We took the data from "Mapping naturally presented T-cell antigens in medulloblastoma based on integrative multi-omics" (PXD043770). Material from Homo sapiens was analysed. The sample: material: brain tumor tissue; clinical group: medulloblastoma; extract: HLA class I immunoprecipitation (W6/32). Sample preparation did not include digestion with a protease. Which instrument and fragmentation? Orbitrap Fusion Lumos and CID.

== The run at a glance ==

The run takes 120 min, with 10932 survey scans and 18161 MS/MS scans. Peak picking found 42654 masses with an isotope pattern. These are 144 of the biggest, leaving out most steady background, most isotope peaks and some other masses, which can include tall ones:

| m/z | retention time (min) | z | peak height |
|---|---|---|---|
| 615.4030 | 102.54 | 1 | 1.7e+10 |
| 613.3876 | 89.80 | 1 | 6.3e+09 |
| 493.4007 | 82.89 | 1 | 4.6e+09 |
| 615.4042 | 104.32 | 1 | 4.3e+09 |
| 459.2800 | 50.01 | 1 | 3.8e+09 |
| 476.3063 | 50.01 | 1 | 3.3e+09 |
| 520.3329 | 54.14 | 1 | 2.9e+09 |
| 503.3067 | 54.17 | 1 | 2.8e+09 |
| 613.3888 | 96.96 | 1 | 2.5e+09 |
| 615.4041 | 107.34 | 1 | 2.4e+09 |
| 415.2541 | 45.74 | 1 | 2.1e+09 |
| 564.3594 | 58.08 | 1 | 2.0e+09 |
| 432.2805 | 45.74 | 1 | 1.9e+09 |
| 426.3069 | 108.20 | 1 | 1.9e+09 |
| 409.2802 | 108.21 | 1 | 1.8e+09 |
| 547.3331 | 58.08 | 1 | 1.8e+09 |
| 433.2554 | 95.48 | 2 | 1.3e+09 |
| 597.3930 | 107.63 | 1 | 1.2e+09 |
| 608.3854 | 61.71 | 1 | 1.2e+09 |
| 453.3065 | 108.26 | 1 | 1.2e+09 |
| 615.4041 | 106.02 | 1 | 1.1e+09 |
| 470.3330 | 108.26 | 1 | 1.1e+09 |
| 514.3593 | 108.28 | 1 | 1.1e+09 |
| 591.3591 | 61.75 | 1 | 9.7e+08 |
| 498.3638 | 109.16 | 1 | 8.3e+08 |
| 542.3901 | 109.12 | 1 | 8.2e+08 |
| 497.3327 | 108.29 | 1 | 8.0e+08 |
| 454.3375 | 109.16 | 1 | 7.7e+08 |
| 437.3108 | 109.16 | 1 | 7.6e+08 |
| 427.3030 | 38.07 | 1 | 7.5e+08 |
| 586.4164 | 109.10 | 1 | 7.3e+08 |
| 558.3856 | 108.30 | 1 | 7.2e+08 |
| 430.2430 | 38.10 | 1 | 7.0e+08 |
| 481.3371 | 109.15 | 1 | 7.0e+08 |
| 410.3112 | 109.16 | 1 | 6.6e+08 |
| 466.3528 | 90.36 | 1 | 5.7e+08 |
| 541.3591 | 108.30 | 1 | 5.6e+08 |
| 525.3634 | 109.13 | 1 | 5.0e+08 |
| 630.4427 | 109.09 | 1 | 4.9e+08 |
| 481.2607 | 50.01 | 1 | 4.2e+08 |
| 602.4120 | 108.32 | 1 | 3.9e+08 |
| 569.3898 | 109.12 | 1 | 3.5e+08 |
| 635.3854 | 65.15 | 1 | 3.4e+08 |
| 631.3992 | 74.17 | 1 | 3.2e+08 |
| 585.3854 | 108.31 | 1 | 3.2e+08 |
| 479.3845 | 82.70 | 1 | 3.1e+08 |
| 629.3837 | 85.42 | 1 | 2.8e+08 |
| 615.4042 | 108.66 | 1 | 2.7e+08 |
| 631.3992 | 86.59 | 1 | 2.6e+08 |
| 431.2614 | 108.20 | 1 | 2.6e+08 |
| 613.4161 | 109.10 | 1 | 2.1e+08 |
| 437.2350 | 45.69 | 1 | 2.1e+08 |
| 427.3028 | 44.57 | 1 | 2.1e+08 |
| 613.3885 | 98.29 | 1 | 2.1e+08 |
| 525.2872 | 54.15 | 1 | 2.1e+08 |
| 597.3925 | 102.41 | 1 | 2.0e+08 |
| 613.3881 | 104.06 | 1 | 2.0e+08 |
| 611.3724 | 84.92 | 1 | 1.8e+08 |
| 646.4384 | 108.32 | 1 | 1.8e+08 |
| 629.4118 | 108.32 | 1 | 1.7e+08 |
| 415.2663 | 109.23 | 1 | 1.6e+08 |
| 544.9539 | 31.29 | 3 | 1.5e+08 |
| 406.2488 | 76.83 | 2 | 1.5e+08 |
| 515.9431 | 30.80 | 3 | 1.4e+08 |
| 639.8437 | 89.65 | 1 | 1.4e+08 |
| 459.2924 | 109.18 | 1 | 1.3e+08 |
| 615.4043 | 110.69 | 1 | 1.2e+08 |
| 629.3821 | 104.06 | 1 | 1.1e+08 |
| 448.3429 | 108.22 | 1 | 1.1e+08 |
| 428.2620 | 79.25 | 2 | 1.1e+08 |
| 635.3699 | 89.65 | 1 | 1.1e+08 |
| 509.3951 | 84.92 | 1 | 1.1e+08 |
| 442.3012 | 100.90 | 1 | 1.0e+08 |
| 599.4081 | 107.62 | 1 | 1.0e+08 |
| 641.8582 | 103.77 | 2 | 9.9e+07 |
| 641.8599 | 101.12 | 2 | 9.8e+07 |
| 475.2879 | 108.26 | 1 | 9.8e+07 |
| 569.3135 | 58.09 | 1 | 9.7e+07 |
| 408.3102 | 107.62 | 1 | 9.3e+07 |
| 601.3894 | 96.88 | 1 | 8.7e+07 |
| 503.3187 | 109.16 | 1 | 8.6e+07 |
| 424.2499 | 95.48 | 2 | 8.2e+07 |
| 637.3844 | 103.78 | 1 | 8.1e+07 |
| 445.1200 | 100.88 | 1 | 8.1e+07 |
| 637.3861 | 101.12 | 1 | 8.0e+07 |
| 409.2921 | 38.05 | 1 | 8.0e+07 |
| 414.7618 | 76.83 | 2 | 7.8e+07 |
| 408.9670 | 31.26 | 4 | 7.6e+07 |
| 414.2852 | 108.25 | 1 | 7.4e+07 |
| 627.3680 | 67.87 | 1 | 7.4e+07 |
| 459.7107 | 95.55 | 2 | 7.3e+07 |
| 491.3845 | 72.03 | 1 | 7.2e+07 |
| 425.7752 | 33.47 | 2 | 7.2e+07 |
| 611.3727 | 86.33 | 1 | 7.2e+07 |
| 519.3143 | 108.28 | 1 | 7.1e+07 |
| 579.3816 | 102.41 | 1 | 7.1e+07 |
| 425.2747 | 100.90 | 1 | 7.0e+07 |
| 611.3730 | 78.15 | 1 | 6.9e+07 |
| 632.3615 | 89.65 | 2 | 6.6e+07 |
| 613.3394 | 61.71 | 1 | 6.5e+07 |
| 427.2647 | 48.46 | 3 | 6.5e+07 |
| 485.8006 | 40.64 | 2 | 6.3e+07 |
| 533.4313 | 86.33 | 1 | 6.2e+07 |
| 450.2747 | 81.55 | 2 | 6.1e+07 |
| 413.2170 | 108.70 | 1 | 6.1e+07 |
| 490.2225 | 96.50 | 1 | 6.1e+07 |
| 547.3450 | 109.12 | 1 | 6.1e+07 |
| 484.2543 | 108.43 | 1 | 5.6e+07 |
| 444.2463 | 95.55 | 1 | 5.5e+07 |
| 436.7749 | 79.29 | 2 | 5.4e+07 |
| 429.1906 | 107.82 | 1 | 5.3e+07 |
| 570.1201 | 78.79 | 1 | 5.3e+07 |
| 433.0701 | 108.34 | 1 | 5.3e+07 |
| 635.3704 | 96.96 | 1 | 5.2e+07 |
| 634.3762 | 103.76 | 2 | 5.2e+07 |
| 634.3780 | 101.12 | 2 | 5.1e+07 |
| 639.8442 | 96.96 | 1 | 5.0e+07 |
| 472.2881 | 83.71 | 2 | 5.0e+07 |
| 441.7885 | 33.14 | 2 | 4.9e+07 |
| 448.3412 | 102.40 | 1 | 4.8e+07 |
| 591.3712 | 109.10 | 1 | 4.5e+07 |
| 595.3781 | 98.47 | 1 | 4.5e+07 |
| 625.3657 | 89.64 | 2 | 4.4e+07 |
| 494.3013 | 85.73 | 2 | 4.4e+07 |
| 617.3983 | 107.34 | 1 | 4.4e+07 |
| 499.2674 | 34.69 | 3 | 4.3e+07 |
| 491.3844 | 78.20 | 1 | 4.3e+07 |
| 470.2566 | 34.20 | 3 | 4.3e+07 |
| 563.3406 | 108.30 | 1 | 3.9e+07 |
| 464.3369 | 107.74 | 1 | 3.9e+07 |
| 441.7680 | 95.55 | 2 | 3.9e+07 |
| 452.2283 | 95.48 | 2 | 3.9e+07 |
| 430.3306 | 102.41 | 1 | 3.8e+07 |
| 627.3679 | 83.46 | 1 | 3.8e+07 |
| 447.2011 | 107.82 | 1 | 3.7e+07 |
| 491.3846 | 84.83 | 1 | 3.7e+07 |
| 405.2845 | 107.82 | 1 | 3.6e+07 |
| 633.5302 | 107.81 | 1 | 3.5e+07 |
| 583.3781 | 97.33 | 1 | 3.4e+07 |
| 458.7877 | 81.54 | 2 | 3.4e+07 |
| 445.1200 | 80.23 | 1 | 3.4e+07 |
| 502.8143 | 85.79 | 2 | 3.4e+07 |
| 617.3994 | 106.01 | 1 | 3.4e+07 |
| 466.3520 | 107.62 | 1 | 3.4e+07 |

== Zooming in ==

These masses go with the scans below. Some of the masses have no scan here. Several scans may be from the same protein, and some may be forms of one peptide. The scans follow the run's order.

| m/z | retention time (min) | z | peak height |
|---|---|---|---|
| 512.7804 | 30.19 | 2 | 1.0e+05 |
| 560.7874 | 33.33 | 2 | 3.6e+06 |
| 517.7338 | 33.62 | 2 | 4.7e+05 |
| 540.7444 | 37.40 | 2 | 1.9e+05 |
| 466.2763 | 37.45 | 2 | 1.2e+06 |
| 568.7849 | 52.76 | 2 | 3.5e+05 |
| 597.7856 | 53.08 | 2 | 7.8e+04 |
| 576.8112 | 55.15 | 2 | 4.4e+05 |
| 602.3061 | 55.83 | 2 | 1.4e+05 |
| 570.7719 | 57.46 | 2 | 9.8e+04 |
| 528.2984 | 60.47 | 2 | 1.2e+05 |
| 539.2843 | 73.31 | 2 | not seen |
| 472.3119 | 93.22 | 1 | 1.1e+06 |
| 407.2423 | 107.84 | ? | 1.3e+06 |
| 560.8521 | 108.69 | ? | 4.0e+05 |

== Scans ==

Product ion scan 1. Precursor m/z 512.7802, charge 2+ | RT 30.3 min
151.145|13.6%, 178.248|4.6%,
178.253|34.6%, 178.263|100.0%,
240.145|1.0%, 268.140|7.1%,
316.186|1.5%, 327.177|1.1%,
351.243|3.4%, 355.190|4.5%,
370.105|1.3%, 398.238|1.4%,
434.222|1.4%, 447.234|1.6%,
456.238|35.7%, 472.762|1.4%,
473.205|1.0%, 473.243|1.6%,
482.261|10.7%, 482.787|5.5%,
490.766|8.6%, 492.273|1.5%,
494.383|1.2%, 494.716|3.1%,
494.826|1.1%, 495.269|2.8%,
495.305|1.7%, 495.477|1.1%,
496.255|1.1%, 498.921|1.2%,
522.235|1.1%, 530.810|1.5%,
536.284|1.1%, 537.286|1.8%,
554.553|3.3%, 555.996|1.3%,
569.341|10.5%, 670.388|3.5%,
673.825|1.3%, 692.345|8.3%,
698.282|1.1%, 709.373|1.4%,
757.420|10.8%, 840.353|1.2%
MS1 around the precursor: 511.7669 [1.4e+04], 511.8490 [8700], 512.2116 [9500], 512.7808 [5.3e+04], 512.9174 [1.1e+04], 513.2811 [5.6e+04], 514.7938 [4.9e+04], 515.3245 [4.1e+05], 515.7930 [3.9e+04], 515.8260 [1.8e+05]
Call: (pyro)-QRSTPRPSL, 99%
From: Mastermind-like protein 2 (MAML2, Q8IZL2)
Labelled peaks:
  316.186 y3
  569.341 y5
  670.388 y6
  757.420 y7
  268.140 b2
  709.373 b6
  355.190 b6²⁺
  447.234 b8²⁺
  692.345 b6-NH3
  240.145 a2
  327.177 a3

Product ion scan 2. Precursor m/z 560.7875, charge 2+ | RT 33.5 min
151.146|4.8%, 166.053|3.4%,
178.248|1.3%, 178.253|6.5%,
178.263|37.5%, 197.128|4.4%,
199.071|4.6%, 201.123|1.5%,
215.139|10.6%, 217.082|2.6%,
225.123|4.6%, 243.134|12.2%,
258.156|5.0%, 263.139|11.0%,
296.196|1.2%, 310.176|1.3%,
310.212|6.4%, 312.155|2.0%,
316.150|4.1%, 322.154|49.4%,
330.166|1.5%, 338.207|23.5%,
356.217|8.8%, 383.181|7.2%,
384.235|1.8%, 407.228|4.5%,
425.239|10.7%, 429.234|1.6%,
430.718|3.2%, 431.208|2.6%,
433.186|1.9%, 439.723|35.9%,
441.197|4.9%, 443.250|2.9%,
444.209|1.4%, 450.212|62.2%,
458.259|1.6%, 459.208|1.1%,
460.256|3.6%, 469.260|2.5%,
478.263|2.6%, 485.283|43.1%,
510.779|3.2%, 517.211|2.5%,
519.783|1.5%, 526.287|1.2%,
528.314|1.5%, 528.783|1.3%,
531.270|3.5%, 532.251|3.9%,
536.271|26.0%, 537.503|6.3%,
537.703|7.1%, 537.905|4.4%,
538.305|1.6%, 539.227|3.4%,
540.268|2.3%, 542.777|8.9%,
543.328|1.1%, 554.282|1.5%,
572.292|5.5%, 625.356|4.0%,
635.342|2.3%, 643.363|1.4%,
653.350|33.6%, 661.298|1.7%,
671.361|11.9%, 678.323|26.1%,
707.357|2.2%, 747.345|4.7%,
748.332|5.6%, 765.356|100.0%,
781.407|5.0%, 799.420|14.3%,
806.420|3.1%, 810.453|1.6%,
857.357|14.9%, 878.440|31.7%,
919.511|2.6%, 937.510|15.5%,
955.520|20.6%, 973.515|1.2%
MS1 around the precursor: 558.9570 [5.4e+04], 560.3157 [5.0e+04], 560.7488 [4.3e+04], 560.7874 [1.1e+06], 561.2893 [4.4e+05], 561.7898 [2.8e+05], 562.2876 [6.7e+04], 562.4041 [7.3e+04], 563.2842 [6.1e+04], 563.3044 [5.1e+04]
Call: EIISEVQRM(ox), 99%
From: Arf-GAP with SH3 domain, ANK repeat and PH domain-containing protein 2 (ASAP2, O43150)
Labelled peaks:
  166.053 y1
  322.154 y2
  450.212 y3
  678.323 y5
  765.356 y6
  383.181 y6²⁺
  878.440 y7
  439.723 y7²⁺
  243.134 b2
  356.217 b3
  443.250 b4
  572.292 b5
  671.361 b6
  799.420 b7
  955.520 b8
  478.263 b8²⁺
  258.156 y2-CH4SO
  433.186 y3-NH3
  485.283 y4-CH4SO
  531.270 y4-H2O
  532.251 y4-NH3
  661.298 y5-NH3
  747.345 y6-H2O
  748.332 y6-NH3
  430.718 y7-H2O²⁺
  431.208 y7-NH3²⁺
  973.515 y8-H2O
  225.123 b2-H2O
  338.207 b3-H2O
  425.239 b4-H2O
  554.282 b5-H2O
  653.350 b6-H2O
  781.407 b7-H2O
  937.510 b8-H2O
  469.260 b8-H2O²⁺
  215.139 a2
  643.363 a6
  528.783 p-CH4SO²⁺
  199.071 SE-H2O internal
  201.123 IS internal
  217.082 SE internal
  312.155 ISE-H2O internal
  316.150 SEV internal
  330.166 ISE internal
  384.235 VQR internal
  429.234 ISEV internal
  444.209 SEVQ internal

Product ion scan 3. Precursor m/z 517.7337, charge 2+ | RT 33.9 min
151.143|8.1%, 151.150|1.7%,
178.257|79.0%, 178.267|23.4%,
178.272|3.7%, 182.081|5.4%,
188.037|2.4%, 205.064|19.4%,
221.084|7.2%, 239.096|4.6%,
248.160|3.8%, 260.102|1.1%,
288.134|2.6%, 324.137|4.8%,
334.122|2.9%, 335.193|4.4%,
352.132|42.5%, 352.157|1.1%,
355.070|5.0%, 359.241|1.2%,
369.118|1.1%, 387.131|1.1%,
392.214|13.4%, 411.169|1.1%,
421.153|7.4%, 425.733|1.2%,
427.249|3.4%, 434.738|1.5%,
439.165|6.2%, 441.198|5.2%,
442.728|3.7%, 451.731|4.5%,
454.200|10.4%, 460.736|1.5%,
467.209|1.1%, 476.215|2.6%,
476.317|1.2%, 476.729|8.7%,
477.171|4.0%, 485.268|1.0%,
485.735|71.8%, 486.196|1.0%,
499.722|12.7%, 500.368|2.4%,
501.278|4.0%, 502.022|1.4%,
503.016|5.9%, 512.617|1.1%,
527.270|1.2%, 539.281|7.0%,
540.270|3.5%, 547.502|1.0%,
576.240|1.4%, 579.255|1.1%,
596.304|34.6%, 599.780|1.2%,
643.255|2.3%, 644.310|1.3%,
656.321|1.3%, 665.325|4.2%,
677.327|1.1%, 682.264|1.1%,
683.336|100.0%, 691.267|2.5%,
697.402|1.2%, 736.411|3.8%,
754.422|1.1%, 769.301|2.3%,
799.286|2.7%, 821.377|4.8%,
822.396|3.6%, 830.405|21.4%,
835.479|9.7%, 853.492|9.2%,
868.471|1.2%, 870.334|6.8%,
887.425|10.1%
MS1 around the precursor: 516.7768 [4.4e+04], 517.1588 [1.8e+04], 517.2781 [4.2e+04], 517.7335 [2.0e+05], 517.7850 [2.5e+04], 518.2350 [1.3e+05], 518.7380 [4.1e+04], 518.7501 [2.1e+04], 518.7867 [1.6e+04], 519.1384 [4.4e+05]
Call: M(ox)GFSGFGSTK, 99%
From: Zinc finger matrin-type protein 2 (ZMAT2, Q96NC0)
Labelled peaks:
  248.160 y2
  335.193 y3
  392.214 y4
  539.281 y5
  596.304 y6
  683.336 y7
  830.405 y8
  887.425 y9
  205.064 b2
  352.132 b3
  439.165 b4
  643.255 b6
  665.325 y7-H2O
  288.134 b3-CH4SO
  334.122 b3-H2O
  421.153 b4-H2O
  579.255 b6-CH4SO
  682.264 b7-H2O
  769.301 b8-H2O
  324.137 a3
  411.169 a4
  485.735 p-CH4SO²⁺

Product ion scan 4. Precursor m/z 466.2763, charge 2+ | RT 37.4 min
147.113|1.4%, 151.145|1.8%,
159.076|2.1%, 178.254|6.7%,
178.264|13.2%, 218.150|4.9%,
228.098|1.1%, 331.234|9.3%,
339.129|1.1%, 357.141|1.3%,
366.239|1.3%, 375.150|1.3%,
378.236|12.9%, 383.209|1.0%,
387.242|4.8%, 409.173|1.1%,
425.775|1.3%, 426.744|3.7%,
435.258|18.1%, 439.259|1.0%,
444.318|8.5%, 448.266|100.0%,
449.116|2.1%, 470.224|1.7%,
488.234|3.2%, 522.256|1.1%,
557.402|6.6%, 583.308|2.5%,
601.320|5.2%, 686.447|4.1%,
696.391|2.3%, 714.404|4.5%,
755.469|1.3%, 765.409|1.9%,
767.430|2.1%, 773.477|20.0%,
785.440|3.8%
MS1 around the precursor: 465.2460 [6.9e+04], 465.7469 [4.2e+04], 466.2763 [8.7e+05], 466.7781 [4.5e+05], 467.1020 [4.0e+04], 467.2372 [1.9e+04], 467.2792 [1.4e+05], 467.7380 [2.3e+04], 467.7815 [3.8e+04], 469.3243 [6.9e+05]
Call: GTSELLLAK, 99%
From: Arf-GAP with SH3 domain, ANK repeat and PH domain-containing protein 2 (ASAP2, O43150) (or a close relative)
Labelled peaks:
  147.113 y1
  218.150 y2
  331.234 y3
  444.318 y4
  557.402 y5
  686.447 y6
  773.477 y7
  387.242 y7²⁺
  159.076 b2
  375.150 b4
  488.234 b5
  601.320 b6
  714.404 b7
  785.440 b8
  755.469 y7-H2O
  378.236 y7-H2O²⁺
  228.098 b3-H2O
  357.141 b4-H2O
  470.224 b5-H2O
  583.308 b6-H2O
  696.391 b7-H2O
  767.430 b8-H2O

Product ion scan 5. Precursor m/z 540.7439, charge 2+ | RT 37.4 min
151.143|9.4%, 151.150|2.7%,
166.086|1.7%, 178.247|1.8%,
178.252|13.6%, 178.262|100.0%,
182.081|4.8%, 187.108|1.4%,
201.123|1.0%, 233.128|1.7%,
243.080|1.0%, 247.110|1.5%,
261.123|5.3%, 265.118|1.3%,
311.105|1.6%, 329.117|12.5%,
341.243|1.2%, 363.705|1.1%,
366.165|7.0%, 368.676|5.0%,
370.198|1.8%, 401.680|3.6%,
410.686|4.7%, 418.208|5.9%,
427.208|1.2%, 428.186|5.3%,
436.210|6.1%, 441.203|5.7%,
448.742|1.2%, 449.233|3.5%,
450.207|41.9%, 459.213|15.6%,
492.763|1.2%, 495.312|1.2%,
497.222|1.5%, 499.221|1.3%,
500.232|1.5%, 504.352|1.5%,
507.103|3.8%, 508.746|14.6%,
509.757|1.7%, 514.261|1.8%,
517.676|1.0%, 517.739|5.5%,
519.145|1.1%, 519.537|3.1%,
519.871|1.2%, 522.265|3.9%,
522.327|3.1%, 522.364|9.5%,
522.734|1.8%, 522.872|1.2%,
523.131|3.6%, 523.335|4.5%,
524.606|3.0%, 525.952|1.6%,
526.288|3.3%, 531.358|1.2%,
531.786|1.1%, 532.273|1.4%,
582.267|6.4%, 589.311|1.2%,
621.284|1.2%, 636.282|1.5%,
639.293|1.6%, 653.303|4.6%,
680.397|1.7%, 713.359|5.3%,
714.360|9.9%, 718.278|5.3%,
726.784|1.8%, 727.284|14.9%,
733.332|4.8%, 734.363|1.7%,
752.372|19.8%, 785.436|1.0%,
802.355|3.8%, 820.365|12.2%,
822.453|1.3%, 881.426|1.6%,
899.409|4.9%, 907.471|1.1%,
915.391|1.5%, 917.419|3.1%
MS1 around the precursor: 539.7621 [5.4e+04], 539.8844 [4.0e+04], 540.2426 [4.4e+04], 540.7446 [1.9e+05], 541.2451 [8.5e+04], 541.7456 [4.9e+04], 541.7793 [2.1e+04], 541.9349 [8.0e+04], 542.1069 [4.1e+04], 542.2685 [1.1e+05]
Call: YPSPHAVM(ox)Y, 99%
From: Serum response factor (SRF, P11831)
Labelled peaks:
  182.081 y1
  329.117 y2
  428.186 y3
  499.221 y4
  636.282 y5
  733.332 y6
  820.365 y7
  410.686 y7²⁺
  917.419 y8
  459.213 y8²⁺
  261.123 b2
  582.267 b5
  653.303 b6
  752.372 b7
  899.409 b8
  450.207 b8²⁺
  265.118 y2-CH4SO
  311.105 y2-H2O
  802.355 y7-H2O
  401.680 y7-H2O²⁺
  734.363 b7-H2O
  441.203 b8-H2O²⁺
  233.128 a2
  508.746 p-CH4SO²⁺
  589.311 PSPHAV internal

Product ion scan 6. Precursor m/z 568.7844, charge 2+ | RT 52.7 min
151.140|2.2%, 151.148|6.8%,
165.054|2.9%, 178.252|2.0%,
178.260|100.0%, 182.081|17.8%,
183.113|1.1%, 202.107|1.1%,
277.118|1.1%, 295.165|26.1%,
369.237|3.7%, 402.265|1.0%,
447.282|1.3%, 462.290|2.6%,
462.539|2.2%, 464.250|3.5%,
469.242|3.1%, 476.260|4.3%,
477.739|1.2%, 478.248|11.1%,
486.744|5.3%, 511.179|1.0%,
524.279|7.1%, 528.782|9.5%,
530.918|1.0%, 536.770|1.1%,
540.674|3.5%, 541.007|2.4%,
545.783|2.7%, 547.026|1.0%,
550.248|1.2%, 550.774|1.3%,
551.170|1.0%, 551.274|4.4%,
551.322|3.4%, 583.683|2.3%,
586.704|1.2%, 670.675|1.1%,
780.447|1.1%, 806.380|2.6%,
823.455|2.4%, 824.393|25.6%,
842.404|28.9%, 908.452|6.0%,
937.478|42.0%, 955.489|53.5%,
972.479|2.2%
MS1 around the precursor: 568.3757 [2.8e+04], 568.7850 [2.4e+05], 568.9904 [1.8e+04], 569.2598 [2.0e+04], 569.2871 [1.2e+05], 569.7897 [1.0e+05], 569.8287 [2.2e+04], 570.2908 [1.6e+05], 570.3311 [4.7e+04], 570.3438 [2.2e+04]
Call: EVFEHTVLY, 90%
From: tRNA-specific adenosine deaminase 2 (ADAT2, Q7Z6V5)
Labelled peaks:
  182.081 y1
  295.165 y2
  908.452 y7
  842.404 b7
  955.489 b8
  478.248 b8²⁺
  824.393 b7-H2O
  937.478 b8-H2O
  469.242 b8-H2O²⁺
  277.118 FE internal

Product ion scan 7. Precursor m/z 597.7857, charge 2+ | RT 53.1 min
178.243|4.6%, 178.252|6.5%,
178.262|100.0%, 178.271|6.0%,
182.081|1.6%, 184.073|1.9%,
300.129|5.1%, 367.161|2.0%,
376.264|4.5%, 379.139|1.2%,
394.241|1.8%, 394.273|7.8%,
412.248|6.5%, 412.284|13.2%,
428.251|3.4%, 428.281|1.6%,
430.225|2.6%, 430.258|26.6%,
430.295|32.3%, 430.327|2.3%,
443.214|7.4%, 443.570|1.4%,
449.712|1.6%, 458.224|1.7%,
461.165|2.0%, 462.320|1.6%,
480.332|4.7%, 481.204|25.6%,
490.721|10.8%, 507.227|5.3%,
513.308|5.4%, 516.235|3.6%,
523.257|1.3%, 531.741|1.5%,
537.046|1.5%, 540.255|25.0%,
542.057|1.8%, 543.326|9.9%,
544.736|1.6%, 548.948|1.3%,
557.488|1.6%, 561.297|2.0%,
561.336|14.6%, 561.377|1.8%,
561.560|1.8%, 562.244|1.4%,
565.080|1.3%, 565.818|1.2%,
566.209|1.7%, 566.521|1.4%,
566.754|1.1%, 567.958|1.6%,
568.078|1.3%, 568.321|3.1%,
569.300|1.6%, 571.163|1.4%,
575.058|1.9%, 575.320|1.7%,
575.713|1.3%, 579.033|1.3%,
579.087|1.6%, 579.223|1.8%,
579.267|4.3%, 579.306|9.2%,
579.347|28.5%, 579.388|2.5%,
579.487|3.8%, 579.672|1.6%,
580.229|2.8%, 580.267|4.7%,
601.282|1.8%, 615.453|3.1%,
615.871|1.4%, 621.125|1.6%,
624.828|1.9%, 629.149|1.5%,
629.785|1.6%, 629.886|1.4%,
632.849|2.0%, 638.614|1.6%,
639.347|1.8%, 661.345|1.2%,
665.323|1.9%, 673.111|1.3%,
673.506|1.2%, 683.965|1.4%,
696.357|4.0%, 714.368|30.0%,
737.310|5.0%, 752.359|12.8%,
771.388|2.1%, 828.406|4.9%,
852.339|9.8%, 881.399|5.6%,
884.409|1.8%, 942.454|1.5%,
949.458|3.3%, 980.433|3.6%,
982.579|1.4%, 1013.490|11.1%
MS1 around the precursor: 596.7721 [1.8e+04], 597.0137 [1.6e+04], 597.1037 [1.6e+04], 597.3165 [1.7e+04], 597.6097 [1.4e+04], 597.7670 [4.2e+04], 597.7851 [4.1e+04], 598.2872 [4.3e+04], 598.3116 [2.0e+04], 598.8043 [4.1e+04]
Call: EAIESAIGGNAY, 99%
From: Dynein light chain Tctex-type 1 (DYNLT1, P63172)
Labelled peaks:
  182.081 y1
  367.161 y3
  481.204 y5
  665.323 y7
  752.359 y8
  881.399 y9
  443.214 b4
  601.282 b6
  714.368 b7
  771.388 b8
  828.406 b9
  942.454 b10
  1013.490 b11
  696.357 b7-H2O

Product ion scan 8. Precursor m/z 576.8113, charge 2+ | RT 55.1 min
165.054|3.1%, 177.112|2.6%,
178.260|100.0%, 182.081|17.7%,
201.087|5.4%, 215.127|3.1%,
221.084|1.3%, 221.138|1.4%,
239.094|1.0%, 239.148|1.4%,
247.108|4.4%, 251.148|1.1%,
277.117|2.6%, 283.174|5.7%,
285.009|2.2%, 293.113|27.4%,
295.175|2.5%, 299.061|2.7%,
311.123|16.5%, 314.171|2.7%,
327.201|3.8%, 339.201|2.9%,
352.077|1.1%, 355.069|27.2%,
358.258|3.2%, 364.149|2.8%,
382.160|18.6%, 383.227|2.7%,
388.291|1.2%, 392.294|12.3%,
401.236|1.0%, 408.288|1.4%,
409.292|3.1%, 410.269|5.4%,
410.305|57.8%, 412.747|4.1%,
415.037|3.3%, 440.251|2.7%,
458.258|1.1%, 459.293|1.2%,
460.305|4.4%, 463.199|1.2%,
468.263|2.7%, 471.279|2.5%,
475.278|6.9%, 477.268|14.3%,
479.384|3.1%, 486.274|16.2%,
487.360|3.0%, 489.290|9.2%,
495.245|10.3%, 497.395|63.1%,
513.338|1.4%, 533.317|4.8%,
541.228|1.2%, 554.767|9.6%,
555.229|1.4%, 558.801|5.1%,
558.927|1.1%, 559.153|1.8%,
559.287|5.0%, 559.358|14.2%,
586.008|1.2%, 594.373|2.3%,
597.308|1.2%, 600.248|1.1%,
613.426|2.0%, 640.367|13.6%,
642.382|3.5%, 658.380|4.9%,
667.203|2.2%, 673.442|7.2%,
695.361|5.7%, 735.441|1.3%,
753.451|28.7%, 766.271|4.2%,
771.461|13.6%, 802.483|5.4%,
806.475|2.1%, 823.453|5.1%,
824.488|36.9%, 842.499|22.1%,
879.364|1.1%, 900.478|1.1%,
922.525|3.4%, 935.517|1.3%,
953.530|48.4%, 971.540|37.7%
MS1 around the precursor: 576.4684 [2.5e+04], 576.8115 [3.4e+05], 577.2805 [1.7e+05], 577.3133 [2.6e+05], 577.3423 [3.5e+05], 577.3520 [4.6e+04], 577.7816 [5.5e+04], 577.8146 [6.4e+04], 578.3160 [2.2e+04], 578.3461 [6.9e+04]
Call: ETVKSILAEY, 99%
From: Developmentally-regulated GTP-binding protein 1 (DRG1, Q9Y295)
Labelled peaks:
  182.081 y1
  311.123 y2
  382.160 y3
  495.245 y4
  695.361 y6
  823.453 y7
  922.525 y8
  458.258 b4
  658.380 b6
  771.461 b7
  842.499 b8
  971.540 b9
  486.274 b9²⁺
  293.113 y2-H2O
  364.149 y3-H2O
  440.251 b4-H2O
  640.367 b6-H2O
  753.451 b7-H2O
  824.488 b8-H2O
  412.747 b8-H2O²⁺
  953.530 b9-H2O
  477.268 b9-H2O²⁺
  201.087 AE internal
  314.171 LAE internal

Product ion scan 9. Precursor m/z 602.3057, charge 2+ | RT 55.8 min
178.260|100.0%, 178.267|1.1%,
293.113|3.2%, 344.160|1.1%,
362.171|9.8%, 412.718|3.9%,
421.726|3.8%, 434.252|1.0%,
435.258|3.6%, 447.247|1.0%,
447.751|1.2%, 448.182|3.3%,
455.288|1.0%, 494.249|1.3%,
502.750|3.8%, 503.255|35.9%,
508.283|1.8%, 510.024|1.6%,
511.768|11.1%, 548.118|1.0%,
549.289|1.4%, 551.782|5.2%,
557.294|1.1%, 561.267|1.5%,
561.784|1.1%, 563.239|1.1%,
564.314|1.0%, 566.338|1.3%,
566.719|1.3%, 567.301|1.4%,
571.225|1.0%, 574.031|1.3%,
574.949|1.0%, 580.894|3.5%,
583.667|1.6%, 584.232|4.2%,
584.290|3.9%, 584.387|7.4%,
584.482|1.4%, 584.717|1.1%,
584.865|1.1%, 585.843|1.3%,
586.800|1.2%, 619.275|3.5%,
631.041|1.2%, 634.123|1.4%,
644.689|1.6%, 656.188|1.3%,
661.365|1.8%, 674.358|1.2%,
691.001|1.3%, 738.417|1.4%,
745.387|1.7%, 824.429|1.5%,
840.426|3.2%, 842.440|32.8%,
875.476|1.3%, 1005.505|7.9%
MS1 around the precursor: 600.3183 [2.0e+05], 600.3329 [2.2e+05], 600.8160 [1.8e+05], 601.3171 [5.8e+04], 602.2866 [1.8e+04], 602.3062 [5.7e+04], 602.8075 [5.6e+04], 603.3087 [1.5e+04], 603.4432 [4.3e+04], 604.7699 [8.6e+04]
Call: TPYPAILHEY, 99%
From: Intraflagellar transport protein 80 homolog (IFT80, Q9P2H3)
Labelled peaks:
  448.182 y3
  561.267 y4
  745.387 y6
  842.440 y7
  421.726 y7²⁺
  1005.505 y8
  503.255 y8²⁺
  551.782 y9²⁺
  362.171 b3
  447.247 b8²⁺
  511.768 b9²⁺
  293.113 y2-H2O
  824.429 y7-H2O
  412.718 y7-H2O²⁺
  494.249 y8-H2O²⁺
  344.160 b3-H2O
  738.417 b7-H2O
  875.476 b8-H2O
  661.365 PAILHE internal

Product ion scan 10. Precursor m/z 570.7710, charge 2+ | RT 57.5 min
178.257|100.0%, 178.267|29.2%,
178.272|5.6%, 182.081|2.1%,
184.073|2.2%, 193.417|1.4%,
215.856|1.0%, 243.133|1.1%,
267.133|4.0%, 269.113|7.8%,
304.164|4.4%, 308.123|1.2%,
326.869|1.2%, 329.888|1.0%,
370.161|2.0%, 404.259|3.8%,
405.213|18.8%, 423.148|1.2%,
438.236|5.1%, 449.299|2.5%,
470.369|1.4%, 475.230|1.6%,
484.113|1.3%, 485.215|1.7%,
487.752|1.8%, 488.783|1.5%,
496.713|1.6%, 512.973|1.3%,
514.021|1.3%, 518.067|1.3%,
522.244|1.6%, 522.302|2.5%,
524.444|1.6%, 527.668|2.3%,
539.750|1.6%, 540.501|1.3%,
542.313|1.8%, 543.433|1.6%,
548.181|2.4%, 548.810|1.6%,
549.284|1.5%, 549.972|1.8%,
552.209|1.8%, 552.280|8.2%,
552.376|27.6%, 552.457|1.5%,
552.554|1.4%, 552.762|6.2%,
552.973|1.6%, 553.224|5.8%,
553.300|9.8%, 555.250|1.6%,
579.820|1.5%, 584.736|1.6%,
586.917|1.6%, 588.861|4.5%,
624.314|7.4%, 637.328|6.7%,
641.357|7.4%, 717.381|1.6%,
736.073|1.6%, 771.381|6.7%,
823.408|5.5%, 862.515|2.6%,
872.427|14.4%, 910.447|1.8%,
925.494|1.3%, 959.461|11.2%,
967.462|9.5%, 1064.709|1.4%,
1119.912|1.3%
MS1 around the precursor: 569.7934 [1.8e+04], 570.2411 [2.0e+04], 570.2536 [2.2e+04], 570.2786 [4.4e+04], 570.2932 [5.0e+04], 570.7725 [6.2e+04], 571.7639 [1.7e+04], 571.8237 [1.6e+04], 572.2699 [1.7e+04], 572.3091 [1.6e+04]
Call: KPPDWFTSY, 90%
From: Next to BRCA1 gene 1 protein (NBR1, Q14596)
Labelled peaks:
  182.081 y1
  269.113 y2
  370.161 y3
  438.236 b4
  624.314 b5
  771.381 b6
  872.427 b7
  959.461 b8
Looks chimeric with: ATGSWDSFLR/2 at m/z 570.28, with y4 522.302, y5 637.328, y6 823.408, y7 910.447, y8 967.462

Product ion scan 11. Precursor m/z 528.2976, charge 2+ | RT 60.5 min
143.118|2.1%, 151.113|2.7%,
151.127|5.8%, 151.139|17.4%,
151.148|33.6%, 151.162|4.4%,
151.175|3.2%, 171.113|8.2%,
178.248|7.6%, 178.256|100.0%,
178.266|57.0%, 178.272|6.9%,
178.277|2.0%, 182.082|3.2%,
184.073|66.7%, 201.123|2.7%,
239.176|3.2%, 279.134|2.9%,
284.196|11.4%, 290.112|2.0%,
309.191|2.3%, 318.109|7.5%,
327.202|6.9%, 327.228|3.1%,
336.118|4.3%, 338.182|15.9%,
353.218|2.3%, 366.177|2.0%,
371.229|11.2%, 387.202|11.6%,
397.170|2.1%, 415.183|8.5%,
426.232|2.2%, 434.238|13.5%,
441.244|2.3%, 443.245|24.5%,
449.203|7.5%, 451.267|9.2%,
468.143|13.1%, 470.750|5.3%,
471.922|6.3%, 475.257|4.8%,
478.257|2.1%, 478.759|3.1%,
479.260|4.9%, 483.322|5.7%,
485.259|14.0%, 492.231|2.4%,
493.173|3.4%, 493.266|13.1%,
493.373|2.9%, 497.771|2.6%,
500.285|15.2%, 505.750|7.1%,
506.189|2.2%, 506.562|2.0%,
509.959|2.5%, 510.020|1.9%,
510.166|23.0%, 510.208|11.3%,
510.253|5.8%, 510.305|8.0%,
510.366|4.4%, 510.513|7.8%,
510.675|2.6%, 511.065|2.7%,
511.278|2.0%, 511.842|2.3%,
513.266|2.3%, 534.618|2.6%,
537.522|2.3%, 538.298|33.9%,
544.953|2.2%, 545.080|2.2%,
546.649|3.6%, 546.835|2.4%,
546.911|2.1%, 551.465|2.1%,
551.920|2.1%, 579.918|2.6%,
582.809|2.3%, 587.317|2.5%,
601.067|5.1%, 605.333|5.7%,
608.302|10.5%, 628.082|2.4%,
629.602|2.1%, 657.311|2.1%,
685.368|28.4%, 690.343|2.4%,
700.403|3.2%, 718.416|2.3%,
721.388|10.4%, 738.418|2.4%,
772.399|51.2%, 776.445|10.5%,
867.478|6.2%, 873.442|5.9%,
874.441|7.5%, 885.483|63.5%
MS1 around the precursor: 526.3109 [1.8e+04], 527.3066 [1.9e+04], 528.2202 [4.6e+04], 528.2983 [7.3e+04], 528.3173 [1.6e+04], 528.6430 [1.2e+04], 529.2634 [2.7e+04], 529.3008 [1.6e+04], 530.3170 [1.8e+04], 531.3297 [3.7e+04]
Call: AVLSFSLYR, 99%
From: Mitochondrial Rho GTPase 2 (RHOT2, Q8IXI1)
Labelled peaks:
  338.182 y2
  451.267 y3
  538.298 y4
  685.368 y5
  772.399 y6
  885.483 y7
  443.245 y7²⁺
  171.113 b2
  284.196 b3
  371.229 b4
  605.333 b6
  718.416 b7
  434.238 y3-NH3
  867.478 y7-H2O
  353.218 b4-H2O
  500.285 b5-H2O
  587.317 b6-H2O
  700.403 b7-H2O
  143.118 a2

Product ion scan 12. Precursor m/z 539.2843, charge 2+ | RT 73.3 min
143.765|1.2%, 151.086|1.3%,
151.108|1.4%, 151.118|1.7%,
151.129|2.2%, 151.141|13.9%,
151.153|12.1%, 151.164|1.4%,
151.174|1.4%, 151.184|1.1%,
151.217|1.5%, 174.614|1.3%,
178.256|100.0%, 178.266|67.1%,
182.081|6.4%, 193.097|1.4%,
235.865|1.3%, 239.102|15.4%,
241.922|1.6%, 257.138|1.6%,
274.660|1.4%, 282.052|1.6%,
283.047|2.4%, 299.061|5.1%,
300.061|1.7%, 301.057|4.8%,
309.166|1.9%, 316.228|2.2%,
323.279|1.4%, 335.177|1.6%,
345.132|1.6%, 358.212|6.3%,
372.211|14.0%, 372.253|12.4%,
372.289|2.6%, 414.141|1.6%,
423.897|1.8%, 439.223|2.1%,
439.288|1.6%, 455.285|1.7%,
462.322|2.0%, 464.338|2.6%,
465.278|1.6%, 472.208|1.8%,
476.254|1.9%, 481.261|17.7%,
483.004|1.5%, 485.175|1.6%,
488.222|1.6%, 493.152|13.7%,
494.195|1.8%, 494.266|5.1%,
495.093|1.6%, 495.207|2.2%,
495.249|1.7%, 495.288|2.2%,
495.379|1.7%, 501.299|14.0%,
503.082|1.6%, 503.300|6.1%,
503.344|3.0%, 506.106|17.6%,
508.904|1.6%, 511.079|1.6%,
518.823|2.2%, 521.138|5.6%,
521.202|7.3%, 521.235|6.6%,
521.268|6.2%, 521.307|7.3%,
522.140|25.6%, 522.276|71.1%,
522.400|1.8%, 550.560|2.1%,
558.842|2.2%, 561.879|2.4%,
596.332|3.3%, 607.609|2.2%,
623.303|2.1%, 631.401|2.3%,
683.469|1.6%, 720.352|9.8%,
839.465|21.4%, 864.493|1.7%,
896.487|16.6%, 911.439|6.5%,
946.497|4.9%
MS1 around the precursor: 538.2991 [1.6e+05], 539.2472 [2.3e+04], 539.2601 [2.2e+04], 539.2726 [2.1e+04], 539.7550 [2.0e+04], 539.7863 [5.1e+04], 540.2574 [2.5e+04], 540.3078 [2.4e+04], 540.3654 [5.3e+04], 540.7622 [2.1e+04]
Call: FPLPPSSIGY, 90%
From: Zinc finger protein 703 (ZNF703, Q9H7S9)
Labelled peaks:
  182.081 y1
  239.102 y2
  623.303 y6
  720.352 y7
  358.212 b3
  839.465 b8
  896.487 b9

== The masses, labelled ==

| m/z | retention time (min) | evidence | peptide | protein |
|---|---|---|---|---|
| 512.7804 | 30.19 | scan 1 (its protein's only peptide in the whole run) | (pyro)-QRSTPRPSL | MAML2 (rests on one peptide) |
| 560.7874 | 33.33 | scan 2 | EIISEVQRM(ox) | ASAP2 |
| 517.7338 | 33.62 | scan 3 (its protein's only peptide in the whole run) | M(ox)GFSGFGSTK | ZMAT2 (rests on one peptide) |
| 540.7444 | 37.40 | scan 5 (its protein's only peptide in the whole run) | YPSPHAVM(ox)Y | SRF (rests on one peptide) |
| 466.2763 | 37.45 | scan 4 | GTSELLLAK | ASAP2 (or a close relative) |
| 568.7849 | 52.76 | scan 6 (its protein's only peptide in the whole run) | EVFEHTVLY | ADAT2 (rests on one peptide) |
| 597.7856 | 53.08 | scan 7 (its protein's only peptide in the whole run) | EAIESAIGGNAY | DYNLT1 (rests on one peptide) |
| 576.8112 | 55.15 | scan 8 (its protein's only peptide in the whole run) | ETVKSILAEY | DRG1 (rests on one peptide) |
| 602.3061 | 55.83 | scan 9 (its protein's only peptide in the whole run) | TPYPAILHEY | IFT80 (rests on one peptide) |
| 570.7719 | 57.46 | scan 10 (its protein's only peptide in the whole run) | KPPDWFTSY | NBR1 (rests on one peptide) |
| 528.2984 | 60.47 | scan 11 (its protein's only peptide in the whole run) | AVLSFSLYR | RHOT2 (rests on one peptide) |
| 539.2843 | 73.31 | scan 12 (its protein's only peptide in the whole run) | FPLPPSSIGY | ZNF703 (rests on one peptide) |
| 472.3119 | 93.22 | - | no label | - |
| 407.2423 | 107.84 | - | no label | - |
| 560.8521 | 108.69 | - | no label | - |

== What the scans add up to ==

- Scans 2 and 4: 2 peptides of Arf-GAP with SH3 domain, ANK repeat and PH domain-containing protein 2 (ASAP2, O43150). These scans cover residues 422-430 and 482-490 of its 1006 residues. 1 of the peptides could also come from a close relative.